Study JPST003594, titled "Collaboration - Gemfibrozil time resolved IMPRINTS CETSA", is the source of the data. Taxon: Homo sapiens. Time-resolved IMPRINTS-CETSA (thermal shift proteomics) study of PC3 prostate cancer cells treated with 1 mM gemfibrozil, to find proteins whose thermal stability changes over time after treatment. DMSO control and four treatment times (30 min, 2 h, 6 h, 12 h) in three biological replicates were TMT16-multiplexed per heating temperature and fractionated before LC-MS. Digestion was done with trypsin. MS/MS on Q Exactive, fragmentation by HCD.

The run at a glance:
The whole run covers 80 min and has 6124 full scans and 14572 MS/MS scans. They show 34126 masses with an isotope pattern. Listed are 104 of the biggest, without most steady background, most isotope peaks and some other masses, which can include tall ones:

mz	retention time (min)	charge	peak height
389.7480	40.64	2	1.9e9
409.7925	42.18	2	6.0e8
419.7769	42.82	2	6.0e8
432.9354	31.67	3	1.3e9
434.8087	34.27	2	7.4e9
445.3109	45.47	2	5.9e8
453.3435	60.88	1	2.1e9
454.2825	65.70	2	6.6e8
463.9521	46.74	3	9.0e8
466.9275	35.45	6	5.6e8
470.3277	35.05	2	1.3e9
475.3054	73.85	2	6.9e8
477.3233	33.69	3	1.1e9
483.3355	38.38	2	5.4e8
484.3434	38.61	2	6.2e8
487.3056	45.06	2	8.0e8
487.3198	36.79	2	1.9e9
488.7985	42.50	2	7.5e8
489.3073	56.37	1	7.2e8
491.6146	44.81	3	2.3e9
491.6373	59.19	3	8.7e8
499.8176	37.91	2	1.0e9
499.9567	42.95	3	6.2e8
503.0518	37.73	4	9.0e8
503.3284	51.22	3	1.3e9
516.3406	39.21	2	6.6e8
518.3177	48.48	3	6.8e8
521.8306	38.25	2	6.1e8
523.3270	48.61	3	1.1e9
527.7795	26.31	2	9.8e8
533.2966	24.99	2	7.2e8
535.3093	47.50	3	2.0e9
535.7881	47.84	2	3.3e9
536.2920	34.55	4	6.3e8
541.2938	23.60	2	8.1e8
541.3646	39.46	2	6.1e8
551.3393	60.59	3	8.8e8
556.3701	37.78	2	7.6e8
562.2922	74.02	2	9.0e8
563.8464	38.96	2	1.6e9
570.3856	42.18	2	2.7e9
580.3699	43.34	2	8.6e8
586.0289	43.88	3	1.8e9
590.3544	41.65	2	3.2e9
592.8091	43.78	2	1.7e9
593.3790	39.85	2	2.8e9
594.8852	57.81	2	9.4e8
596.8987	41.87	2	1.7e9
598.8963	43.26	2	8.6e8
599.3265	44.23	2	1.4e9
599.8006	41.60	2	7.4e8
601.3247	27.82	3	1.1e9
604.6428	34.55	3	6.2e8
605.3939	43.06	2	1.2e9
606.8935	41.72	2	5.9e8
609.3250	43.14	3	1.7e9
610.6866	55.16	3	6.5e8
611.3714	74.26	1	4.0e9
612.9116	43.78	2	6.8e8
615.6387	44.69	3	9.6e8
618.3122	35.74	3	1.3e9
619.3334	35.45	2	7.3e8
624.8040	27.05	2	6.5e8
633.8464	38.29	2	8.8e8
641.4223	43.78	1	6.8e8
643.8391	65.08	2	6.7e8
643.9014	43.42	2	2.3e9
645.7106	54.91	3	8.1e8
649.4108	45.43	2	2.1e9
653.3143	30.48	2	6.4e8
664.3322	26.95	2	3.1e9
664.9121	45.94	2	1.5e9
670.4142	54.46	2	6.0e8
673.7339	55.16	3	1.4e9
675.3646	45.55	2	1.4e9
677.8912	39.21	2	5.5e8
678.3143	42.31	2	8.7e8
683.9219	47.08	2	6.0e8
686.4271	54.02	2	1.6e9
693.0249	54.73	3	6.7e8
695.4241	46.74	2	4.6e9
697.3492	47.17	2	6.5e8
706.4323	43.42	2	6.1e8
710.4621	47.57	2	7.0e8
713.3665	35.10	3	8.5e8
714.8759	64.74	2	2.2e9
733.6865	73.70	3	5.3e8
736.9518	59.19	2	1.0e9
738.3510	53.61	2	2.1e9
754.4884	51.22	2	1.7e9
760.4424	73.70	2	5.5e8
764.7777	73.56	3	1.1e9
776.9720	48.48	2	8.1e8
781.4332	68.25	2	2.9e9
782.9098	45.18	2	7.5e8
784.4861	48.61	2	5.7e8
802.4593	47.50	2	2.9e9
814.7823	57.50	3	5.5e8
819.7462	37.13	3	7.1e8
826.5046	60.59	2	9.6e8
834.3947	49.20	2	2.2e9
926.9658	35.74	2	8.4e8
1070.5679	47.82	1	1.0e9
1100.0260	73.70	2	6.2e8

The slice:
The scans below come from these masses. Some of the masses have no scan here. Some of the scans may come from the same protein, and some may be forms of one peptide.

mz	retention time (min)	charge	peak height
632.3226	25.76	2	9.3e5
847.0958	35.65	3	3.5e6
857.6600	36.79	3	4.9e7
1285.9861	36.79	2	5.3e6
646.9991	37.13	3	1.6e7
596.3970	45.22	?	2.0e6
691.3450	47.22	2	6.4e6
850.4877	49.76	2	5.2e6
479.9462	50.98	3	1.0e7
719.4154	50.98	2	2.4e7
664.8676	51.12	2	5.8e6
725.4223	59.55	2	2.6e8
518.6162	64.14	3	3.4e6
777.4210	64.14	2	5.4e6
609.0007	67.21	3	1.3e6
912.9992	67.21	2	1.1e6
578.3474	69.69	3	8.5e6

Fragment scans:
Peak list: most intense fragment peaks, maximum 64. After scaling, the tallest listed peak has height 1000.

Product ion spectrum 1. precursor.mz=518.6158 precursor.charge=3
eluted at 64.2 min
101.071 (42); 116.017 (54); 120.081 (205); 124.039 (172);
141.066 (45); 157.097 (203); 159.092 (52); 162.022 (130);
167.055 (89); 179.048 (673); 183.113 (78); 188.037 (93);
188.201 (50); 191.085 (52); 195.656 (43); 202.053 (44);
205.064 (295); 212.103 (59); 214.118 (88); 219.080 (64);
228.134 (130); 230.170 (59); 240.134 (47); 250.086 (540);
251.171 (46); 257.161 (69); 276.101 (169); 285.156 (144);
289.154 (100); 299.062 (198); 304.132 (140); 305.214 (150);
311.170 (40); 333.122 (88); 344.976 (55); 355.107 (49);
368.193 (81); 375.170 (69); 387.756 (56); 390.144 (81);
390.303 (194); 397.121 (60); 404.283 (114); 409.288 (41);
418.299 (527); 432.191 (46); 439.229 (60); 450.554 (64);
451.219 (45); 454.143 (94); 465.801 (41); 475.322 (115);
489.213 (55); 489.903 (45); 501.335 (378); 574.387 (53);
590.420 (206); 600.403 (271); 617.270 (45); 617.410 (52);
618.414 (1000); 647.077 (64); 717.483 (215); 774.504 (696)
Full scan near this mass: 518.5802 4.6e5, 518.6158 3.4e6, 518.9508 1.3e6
Fragment annotation: 179.048 (y1+), 250.086 (y2+), 397.121 (y3+), 454.143 (y4+), 418.299 (b1+), 618.414 (b3+), 717.483 (b4+), 774.504 (b5+), 333.122 (y3-CH4SO+), 390.144 (y4-CH4SO+), 489.213 (y5-CH4SO+), 617.270 (y7-CH4SO+), 501.335 (b2-H2O+), 600.403 (b3-H2O+), 390.303 (a1+), 590.420 (a3+), 157.097 (int. VG), 191.085 (int. M(+15.99)A-CO), 205.064 (int. GM(+15.99)), 214.118 (int. GVG), 219.080 (int. M(+15.99)A), 228.134 (int. VGA), 276.101 (int. GM(+15.99)A), 285.156 (int. GVGA), 304.132 (int. VGM(+15.99)), 375.170 (int. AVGM(+15.99)), 305.214 (cleaved tag)
Best hit: (+304.21)-ITVVGVGAVGM(+15.99)AC(+57.02)
Probability: 99%

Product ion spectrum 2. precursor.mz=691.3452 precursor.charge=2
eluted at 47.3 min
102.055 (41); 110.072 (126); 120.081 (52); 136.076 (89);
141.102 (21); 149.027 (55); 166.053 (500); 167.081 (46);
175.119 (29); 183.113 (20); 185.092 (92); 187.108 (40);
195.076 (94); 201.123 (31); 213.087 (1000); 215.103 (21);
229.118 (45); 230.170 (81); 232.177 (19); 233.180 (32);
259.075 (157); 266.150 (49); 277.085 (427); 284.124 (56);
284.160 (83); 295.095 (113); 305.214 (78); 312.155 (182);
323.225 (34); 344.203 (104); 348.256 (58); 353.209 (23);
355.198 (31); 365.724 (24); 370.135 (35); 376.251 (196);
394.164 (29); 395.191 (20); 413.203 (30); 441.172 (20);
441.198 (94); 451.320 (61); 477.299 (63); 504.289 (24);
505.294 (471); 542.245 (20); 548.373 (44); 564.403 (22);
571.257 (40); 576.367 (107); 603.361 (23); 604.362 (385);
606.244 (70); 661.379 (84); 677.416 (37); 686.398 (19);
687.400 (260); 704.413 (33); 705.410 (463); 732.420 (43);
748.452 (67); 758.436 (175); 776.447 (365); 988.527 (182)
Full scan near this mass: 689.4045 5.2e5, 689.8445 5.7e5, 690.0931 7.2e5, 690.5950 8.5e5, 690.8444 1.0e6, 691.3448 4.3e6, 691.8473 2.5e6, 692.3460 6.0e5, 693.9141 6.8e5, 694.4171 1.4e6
Fragment annotation: 166.053 (y1+), 295.095 (y2+), 394.164 (y3+), 606.244 (y5+), 376.251 (b1+), 505.294 (b2+), 604.362 (b3+), 705.410 (b4+), 776.447 (b5+), 988.527 (b7+), 277.085 (y2-H2O+), 542.245 (y5-CH4SO+), 687.400 (b4-H2O+), 758.436 (b5-H2O+), 348.256 (a1+), 477.299 (a2+), 576.367 (a3+), 677.416 (a4+), 748.452 (a5+), 183.113 (int. VT-H2O), 185.092 (int. PD-CO), 187.108 (int. DV-CO), 201.123 (int. VT), 213.087 (int. PD), 215.103 (int. DV), 229.118 (int. EV), 284.124 (int. APD), 312.155 (int. PDV), 441.198 (int. PDVE), 102.055 (E immonium), 305.214 (cleaved tag)
Best hit: (+304.21)-AEVTAPDVEM(+15.99)
Probability: 99%

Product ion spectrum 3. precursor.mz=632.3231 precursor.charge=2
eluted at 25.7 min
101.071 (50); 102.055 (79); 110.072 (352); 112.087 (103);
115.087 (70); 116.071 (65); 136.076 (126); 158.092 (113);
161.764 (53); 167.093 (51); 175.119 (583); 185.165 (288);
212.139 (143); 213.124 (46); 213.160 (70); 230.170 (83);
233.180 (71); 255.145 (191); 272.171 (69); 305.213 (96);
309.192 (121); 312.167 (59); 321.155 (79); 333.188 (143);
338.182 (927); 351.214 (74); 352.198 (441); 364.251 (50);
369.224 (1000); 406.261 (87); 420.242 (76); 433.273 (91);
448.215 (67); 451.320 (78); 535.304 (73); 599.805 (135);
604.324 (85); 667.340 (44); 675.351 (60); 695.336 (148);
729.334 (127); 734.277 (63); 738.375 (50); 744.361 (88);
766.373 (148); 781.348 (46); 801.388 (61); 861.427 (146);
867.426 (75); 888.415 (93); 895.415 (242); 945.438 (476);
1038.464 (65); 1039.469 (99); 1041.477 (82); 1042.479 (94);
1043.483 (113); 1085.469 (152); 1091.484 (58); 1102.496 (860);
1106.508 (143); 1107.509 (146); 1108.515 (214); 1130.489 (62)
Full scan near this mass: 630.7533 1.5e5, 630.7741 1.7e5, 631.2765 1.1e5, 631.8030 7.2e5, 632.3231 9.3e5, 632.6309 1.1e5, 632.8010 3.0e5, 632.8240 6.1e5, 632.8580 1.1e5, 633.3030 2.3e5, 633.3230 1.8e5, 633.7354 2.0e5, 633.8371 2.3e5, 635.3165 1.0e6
Fragment annotation: 175.119 (y1+), 272.171 (y2+), 369.224 (y3+), 729.334 (y6+), 406.261 (b1+), 535.304 (b2+), 695.336 (b3+), 766.373 (b4+), 895.415 (b5+), 158.092 (y1-NH3+), 255.145 (y2-NH3+), 351.214 (y3-H2O+), 352.198 (y3-NH3+), 667.340 (a3+), 738.375 (a4+), 867.426 (a5+), 102.055 (E immonium), 112.087 (R-NH3 immonium), 305.213 (cleaved tag)
Best hit: (+304.21)-TEC(+57.02)AEPPR
Probability: 90%

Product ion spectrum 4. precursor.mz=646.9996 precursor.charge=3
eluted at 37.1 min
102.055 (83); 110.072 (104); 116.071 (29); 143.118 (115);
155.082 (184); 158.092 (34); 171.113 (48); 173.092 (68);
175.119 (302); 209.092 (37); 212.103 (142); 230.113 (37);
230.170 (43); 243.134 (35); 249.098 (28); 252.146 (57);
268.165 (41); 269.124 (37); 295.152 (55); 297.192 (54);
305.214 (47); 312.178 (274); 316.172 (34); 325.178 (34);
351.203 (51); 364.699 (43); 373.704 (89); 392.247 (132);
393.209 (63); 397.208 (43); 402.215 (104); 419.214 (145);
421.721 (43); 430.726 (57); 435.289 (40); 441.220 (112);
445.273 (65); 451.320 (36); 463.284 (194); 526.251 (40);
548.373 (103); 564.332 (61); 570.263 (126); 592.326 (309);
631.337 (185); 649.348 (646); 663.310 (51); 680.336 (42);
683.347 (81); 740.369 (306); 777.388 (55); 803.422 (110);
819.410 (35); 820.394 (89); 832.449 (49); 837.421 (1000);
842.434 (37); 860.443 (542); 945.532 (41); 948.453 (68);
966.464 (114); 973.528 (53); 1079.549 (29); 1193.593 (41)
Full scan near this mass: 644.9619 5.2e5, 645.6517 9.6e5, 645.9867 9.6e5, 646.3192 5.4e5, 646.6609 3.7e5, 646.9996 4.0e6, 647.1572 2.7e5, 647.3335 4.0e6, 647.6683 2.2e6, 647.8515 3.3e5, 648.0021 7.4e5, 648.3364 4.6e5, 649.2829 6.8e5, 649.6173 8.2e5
Fragment annotation: 175.119 (y1+), 312.178 (y2+), 441.220 (y3+), 570.263 (y4+), 683.347 (y5+), 740.369 (y6+), 837.421 (y7+), 419.214 (y7++), 966.464 (y8+), 1079.549 (y9+), 1193.593 (y11+), 392.247 (b1+), 463.284 (b2+), 592.326 (b3+), 649.348 (b4+), 803.422 (b6+), 860.443 (b7+), 973.528 (b8+), 158.092 (y1-NH3+), 295.152 (y2-NH3+), 819.410 (y7-H2O+), 820.394 (y7-NH3+), 948.453 (y8-H2O+), 445.273 (b2-H2O+), 631.337 (b4-H2O+), 842.434 (b7-H2O+), 435.289 (a2+), 564.332 (a3+), 832.449 (a7+), 945.532 (a8+), 143.118 (int. GL-CO), 155.082 (int. GP), 171.113 (int. GL), 212.103 (int. GPG), 243.134 (int. LE), 268.165 (int. PGL), 269.124 (int. GPGG), 397.208 (int. GLEP), 526.251 (int. PGLEE), 663.310 (int. PGLEEH), 102.055 (E immonium), 110.072 (H immonium), 305.214 (cleaved tag)
Best hit: (+304.21)-SAEGPGGLEPGLEEHR
Probability: 99%

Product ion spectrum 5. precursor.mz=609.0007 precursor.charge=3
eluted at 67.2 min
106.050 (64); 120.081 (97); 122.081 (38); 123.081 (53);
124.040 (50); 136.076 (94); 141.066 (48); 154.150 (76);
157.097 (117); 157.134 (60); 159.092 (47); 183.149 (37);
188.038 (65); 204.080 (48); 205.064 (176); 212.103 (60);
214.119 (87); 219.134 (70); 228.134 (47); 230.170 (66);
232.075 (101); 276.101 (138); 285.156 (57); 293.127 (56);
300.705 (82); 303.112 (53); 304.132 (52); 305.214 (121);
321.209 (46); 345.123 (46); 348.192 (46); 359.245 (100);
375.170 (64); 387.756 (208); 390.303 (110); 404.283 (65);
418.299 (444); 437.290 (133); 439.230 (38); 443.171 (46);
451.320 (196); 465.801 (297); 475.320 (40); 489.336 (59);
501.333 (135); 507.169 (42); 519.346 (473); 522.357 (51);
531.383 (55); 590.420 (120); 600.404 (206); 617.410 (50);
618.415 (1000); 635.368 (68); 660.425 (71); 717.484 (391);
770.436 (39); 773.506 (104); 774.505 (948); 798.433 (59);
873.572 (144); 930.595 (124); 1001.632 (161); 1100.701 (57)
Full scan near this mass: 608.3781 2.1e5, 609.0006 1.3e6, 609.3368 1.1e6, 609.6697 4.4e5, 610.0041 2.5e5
Compared with scan 1, the neutral mass is about 271.15 Da heavier. Recurring here: that scan's b1+, b3+, b4+ and b5+.
Fragment annotation: 106.050 (y1+), 219.134 (y2+), 418.299 (b1+), 519.346 (b2+), 618.415 (b3+), 717.484 (b4+), 774.505 (b5+), 873.572 (b6+), 930.595 (b7+), 1001.632 (b8+), 1100.701 (b9+), 501.333 (b2-H2O+), 600.404 (b3-H2O+), 390.303 (a1+), 590.420 (a3+), 157.097 (int. VG), 204.080 (int. AC(+57.02)-CO), 205.064 (int. GM(+15.99)), 214.119 (int. GVG), 228.134 (int. VGA), 232.075 (int. AC(+57.02)), 276.101 (int. GM(+15.99)A), 285.156 (int. GVGA), 303.112 (int. AC(+57.02)A), 304.132 (int. VGM(+15.99)), 375.170 (int. AVGM(+15.99)), 305.214 (cleaved tag)
Best hit: (+304.21)-ITVVGVGAVGM(+15.99)AC(+57.02)AIS
Probability: 99%

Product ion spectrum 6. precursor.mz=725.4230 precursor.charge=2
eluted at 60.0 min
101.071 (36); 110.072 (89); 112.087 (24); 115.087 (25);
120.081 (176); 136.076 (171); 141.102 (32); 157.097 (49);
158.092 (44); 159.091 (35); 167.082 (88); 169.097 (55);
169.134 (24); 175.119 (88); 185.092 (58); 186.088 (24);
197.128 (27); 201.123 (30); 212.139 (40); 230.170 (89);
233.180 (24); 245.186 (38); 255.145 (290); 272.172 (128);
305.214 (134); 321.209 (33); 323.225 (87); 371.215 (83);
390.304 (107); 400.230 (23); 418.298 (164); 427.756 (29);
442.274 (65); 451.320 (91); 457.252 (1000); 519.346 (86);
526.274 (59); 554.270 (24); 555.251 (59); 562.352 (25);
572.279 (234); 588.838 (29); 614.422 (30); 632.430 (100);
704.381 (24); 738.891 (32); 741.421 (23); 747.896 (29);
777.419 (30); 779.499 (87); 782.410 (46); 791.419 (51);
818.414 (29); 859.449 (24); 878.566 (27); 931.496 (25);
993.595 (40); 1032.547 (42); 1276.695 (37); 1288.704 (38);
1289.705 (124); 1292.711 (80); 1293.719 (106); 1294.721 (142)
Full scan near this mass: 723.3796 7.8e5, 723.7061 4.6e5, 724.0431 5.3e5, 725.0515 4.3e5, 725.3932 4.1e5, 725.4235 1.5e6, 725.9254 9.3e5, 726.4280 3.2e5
Fragment annotation: none
Best hit: none found

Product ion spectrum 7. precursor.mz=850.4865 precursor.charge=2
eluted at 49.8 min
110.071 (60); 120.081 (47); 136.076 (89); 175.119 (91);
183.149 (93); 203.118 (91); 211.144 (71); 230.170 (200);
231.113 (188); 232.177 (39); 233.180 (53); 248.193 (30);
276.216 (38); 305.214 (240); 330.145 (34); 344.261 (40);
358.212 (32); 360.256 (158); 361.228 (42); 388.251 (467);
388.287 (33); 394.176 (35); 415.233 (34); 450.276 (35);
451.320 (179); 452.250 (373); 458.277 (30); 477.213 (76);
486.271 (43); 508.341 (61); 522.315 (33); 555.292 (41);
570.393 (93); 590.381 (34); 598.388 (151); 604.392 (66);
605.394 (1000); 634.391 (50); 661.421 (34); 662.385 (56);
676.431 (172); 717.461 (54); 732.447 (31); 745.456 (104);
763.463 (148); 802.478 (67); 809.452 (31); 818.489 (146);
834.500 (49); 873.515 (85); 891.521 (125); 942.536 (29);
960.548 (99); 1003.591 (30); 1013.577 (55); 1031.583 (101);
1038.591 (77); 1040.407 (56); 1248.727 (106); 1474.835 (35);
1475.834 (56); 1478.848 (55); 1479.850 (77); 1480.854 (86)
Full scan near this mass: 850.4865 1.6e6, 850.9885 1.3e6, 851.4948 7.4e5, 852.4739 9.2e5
Fragment annotation: 451.320 (y1+), 508.341 (y2+), 605.394 (y3+), 676.431 (y4+), 763.463 (y5+), 834.500 (y6+), 891.521 (y7+), 1038.591 (y8+), 1248.727 (y10+), 452.250 (b1+), 662.385 (b3+), 809.452 (b4+), 745.456 (y5-H2O+), 873.515 (y7-H2O+), 598.388 (b3-CH4SO+), 802.478 (b5-CH4SO+), 960.548 (b7-CH4SO+), 1031.583 (b8-CH4SO+), 634.391 (a3+), 818.489 (precursor-CH4SO++), 183.149 (int. PL-CO), 211.144 (int. PL), 358.212 (int. PLF), 415.233 (int. PLFG), 486.271 (int. PLFGA), 120.081 (F immonium), 305.214 (cleaved tag)
Best hit: (+304.21)-M(+15.99)PLFGASAPGK(+304.21)
Probability: 99%

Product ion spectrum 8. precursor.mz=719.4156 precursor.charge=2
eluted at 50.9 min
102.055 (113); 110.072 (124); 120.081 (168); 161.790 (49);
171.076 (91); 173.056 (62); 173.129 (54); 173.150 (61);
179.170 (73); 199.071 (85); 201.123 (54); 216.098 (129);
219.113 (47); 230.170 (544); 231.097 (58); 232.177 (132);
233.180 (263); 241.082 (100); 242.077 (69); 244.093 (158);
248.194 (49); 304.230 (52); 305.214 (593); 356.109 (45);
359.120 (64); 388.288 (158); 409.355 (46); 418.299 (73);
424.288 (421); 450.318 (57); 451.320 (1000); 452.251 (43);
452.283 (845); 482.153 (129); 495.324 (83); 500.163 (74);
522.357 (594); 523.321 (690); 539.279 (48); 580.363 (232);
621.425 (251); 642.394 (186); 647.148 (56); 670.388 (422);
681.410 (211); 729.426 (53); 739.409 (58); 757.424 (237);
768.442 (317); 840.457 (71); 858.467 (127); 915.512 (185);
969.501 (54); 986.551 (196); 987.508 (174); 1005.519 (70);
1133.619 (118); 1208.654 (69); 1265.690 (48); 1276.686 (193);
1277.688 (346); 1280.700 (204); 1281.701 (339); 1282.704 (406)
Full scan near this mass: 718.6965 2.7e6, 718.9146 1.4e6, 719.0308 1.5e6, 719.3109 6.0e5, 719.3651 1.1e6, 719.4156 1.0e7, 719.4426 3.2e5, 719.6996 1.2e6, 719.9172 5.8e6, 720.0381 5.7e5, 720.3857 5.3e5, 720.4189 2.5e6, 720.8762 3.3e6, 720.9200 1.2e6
Fragment annotation: 451.320 (y1+), 580.363 (y2+), 681.410 (y3+), 768.442 (y4+), 915.512 (y5+), 986.551 (y6+), 452.283 (b1+), 523.321 (b2+), 670.388 (b3+), 757.424 (b4+), 858.467 (b5+), 987.508 (b6+), 739.409 (b4-H2O+), 840.457 (b5-H2O+), 969.501 (b6-H2O+), 424.288 (a1+), 495.324 (a2+), 642.394 (a3+), 729.426 (a4+), 219.113 (int. AF), 231.097 (int. TE), 102.055 (E immonium), 120.081 (F immonium), 305.214 (cleaved tag)
Best hit: (+304.21)-FAFSTEK(+304.21)
Probability: 99%

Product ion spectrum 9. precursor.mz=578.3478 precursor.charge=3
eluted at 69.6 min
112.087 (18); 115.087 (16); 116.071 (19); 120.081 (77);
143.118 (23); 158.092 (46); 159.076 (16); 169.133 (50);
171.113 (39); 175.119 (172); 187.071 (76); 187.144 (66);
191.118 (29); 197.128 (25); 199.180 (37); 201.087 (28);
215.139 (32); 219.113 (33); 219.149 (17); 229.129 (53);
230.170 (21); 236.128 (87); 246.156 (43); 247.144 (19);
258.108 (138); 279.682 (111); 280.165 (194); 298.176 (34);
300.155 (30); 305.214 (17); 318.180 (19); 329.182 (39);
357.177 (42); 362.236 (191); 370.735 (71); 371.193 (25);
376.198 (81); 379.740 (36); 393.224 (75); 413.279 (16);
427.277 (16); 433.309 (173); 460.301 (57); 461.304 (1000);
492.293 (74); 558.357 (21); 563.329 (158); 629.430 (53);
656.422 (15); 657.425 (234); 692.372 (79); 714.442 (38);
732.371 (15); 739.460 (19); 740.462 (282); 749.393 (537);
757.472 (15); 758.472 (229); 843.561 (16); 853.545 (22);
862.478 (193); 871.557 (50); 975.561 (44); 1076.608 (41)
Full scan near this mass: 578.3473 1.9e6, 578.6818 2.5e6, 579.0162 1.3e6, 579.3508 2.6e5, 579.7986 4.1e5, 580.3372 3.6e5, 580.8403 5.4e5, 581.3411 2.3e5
Fragment annotation: none
Best hit: no confident match

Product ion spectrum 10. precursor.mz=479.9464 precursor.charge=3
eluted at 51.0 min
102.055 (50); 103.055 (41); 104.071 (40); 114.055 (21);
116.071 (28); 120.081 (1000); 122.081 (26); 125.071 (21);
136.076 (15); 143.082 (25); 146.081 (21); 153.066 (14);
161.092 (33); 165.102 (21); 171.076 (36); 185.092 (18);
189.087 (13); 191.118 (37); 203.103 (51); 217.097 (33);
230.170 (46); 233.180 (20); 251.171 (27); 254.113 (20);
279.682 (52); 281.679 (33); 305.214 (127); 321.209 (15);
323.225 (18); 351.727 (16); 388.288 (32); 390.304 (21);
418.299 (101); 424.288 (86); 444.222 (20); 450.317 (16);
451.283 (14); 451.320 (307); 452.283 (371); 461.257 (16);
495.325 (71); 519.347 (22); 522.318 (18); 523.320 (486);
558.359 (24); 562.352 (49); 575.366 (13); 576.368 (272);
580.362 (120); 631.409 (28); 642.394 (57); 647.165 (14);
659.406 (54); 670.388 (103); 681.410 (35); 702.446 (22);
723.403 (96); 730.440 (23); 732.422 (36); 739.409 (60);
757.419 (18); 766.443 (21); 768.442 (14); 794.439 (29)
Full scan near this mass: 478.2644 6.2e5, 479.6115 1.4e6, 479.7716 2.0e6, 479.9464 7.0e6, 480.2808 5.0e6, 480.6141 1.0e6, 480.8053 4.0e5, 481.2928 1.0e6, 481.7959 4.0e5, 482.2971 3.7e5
Same neutral mass as scan 8, in a different charge state and at about the same time. Recurring here: that scan's b1+, b2+, b3+, b4+, y1+, y2+, y3+ and y4+.
Fragment annotation: 451.320 (y1+), 580.362 (y2+), 681.410 (y3+), 768.442 (y4+), 452.283 (b1+), 523.320 (b2+), 670.388 (b3+), 757.419 (b4+), 562.352 (y2-H2O+), 281.679 (y2-H2O++), 739.409 (b4-H2O+), 424.288 (a1+), 495.325 (a2+), 642.394 (a3+), 161.092 (int. ST-CO), 171.076 (int. ST-H2O), 189.087 (int. ST), 102.055 (E immonium), 120.081 (F immonium), 305.214 (cleaved tag)
Best hit: (+304.21)-FAFSTEK(+304.21)
Probability: 99%

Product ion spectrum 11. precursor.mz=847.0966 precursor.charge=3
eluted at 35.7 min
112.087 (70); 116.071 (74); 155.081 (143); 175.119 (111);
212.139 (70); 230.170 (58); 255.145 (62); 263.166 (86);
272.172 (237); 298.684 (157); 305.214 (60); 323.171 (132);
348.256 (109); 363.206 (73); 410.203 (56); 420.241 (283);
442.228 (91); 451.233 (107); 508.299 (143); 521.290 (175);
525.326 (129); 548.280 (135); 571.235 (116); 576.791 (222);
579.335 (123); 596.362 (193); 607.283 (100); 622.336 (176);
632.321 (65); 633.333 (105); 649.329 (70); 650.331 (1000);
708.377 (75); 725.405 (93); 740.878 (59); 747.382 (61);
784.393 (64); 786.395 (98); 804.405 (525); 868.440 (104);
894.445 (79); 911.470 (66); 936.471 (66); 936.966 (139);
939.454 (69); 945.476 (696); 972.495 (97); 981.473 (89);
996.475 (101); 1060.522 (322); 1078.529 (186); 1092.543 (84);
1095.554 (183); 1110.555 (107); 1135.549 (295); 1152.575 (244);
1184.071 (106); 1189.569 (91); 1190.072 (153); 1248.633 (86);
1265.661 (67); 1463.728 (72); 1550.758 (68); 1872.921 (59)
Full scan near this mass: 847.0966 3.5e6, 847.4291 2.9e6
Fragment annotation: 175.119 (y1+), 272.172 (y2+), 525.326 (y4+), 263.166 (y4++), 596.362 (y5+), 298.684 (y5++), 725.405 (y6+), 363.206 (y6++), 911.470 (y8+), 1095.554 (y10+), 548.280 (y10++), 1152.575 (y11+), 576.791 (y11++), 1265.661 (y12+), 633.333 (y12++), 740.878 (y15++), 784.393 (y16++), 868.440 (y18++), 945.476 (y20++), 1060.522 (y22++), 420.241 (b1+), 521.290 (b2+), 650.331 (b3+), 747.382 (b4+), 804.405 (b5+), 972.495 (b7+), 255.145 (y2-NH3+), 508.299 (y4-NH3+), 579.335 (y5-NH3+), 708.377 (y6-NH3+), 894.445 (y8-NH3+), 981.473 (y9-NH3+), 1078.529 (y10-NH3+), 1135.549 (y11-NH3+), 1248.633 (y12-NH3+), 1463.728 (y15-NH3+), 1550.758 (y16-NH3+), 1872.921 (y20-NH3+), 936.471 (y20-H2O++), 936.966 (y20-NH3++), 632.321 (b3-H2O+), 786.395 (b5-H2O+), 622.336 (a3+), 155.081 (int. PG), 323.171 (int. PGPA), 410.203 (int. PGPAS), 571.235 (int. PSGEEA), 112.087 (R-NH3 immonium), 305.214 (cleaved tag)
Best hit: (+304.21)-DTEPGPASGGTLGPSGEEAPRPR
Probability: 99%

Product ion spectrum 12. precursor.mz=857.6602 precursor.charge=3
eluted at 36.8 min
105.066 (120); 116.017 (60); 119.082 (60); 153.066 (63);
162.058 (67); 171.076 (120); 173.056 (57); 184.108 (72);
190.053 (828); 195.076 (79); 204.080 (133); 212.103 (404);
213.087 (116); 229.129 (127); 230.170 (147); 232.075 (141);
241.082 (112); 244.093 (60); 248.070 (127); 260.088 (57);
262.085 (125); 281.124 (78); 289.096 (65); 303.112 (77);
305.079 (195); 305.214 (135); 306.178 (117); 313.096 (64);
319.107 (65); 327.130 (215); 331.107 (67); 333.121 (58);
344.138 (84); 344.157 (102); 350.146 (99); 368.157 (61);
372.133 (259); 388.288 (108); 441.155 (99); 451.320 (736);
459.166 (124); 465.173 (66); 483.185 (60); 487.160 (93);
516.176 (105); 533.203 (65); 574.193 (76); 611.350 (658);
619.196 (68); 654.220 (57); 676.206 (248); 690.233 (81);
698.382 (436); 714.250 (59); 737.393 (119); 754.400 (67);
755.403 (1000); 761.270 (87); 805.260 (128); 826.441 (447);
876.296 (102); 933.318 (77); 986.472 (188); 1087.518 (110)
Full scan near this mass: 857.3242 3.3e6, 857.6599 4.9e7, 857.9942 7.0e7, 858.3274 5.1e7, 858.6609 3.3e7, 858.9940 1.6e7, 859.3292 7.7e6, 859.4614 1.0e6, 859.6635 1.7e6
Fragment annotation: 451.320 (y1+), 611.350 (y2+), 306.178 (y2++), 698.382 (y3+), 755.403 (y4+), 826.441 (y5+), 986.472 (y6+), 1087.518 (y7+), 190.053 (b1+), 305.079 (b2+), 516.176 (b4+), 676.206 (b5+), 737.393 (y4-H2O+), 241.082 (b2-CH4SO+), 162.058 (a1+), 173.056 (int. GD), 184.108 (int. PN-CO), 204.080 (int. C(+57.02)A-CO), 212.103 (int. PN), 213.087 (int. DP), 232.075 (int. C(+57.02)A), 244.093 (int. AGD), 248.070 (int. C(+57.02)S), 260.088 (int. GDS), 262.085 (int. C(+57.02)T), 289.096 (int. C(+57.02)AG), 303.112 (int. C(+57.02)AA), 319.107 (int. SC(+57.02)A), 327.130 (int. DPN), 333.121 (int. TC(+57.02)A), 372.133 (int. PNC(+57.02)), 459.166 (int. PNC(+57.02)S), 487.160 (int. DPNC(+57.02)), 619.196 (int. PNC(+57.02)SC(+57.02)), 690.233 (int. PNC(+57.02)SC(+57.02)A), 305.214 (cleaved tag)
Best hit: (+42.01)-M(+15.99)DPNC(+57.02)SC(+57.02)AAGDSC(+57.02)TC(+57.02)AGSC(+57.02)K(+304.21)
Probability: 99%

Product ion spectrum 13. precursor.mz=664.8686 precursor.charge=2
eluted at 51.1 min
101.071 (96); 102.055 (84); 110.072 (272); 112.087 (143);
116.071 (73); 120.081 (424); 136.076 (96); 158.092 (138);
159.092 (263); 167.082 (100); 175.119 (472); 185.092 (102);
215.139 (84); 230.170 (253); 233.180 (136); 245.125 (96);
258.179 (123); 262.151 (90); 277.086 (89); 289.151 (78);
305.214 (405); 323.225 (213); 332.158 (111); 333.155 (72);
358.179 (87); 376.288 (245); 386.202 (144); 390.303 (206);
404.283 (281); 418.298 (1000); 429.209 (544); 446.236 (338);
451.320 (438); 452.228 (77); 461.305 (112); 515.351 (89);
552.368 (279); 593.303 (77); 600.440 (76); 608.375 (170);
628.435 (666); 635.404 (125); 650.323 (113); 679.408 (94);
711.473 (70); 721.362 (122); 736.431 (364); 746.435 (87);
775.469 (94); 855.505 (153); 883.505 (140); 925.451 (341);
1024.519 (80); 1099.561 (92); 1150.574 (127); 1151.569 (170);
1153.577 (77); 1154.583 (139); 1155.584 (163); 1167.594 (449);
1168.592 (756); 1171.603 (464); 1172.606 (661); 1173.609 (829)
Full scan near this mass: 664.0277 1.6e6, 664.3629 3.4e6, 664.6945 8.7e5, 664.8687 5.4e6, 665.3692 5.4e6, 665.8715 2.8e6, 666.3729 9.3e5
Fragment annotation: 175.119 (y1+), 262.151 (y2+), 446.236 (y4+), 593.303 (y5+), 650.323 (y6+), 721.362 (y7+), 925.451 (y9+), 404.283 (b1+), 461.305 (b2+), 608.375 (b3+), 679.408 (b4+), 736.431 (b5+), 883.505 (b6+), 158.092 (y1-NH3+), 245.125 (y2-NH3+), 332.158 (y3-NH3+), 429.209 (y4-NH3+), 376.288 (a1+), 855.505 (a6+), 333.155 (int. GFAG), 112.087 (R-NH3 immonium), 120.081 (F immonium), 305.214 (cleaved tag)
Best hit: (+304.21)-VGFAGFPSSR
Probability: 99%

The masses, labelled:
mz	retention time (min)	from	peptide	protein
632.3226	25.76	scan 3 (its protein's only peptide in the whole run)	(+304.21)-TEC(+57.02)AEPPR	PPP5C (rests on one peptide)
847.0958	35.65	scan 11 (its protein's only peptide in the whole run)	(+304.21)-DTEPGPASGGTLGPSGEEAPRPR	MTSS2 (rests on one peptide)
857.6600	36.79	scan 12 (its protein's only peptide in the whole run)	(+42.01)-M(+15.99)DPNC(+57.02)SC(+57.02)AAGDSC(+57.02)TC(+57.02)AGSC(+57.02)K(+304.21)	MT2A (rests on one peptide)
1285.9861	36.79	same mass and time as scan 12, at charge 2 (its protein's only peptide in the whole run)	(+42.01)-M(+15.99)DPNC(+57.02)SC(+57.02)AAGDSC(+57.02)TC(+57.02)AGSC(+57.02)K(+304.21)	MT2A (rests on one peptide)
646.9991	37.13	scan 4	(+304.21)-SAEGPGGLEPGLEEHR	FAM171A2
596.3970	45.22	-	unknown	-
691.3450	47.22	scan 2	(+304.21)-AEVTAPDVEM(+15.99)	AHNAK2
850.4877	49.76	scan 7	(+304.21)-M(+15.99)PLFGASAPGK(+304.21)	AHNAK2
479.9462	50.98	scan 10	(+304.21)-FAFSTEK(+304.21)	AHNAK2
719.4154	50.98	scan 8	(+304.21)-FAFSTEK(+304.21)	AHNAK2
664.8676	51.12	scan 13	(+304.21)-VGFAGFPSSR	AHNAK2
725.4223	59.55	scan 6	unknown	-
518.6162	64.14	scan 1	(+304.21)-ITVVGVGAVGM(+15.99)AC(+57.02)	LDHA
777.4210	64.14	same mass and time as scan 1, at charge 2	(+304.21)-ITVVGVGAVGM(+15.99)AC(+57.02)	LDHA
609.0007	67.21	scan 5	(+304.21)-ITVVGVGAVGM(+15.99)AC(+57.02)AIS	LDHA
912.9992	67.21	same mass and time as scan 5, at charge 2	(+304.21)-ITVVGVGAVGM(+15.99)AC(+57.02)AIS	LDHA
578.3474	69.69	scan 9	unknown	-

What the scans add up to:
- Scans 1 and 5: 2 peptides of L-lactate dehydrogenase A chain (LDHA, P00338). These scans cover residues 23-38 of its 332 residues.
- Scans 2, 7, 8, 10 and 13: 4 peptides of Protein AHNAK2 (AHNAK2, Q8IVF2). These scans cover residues 494-500, 682-692, 2600-2609 and 4762-4771 of its 5795 residues.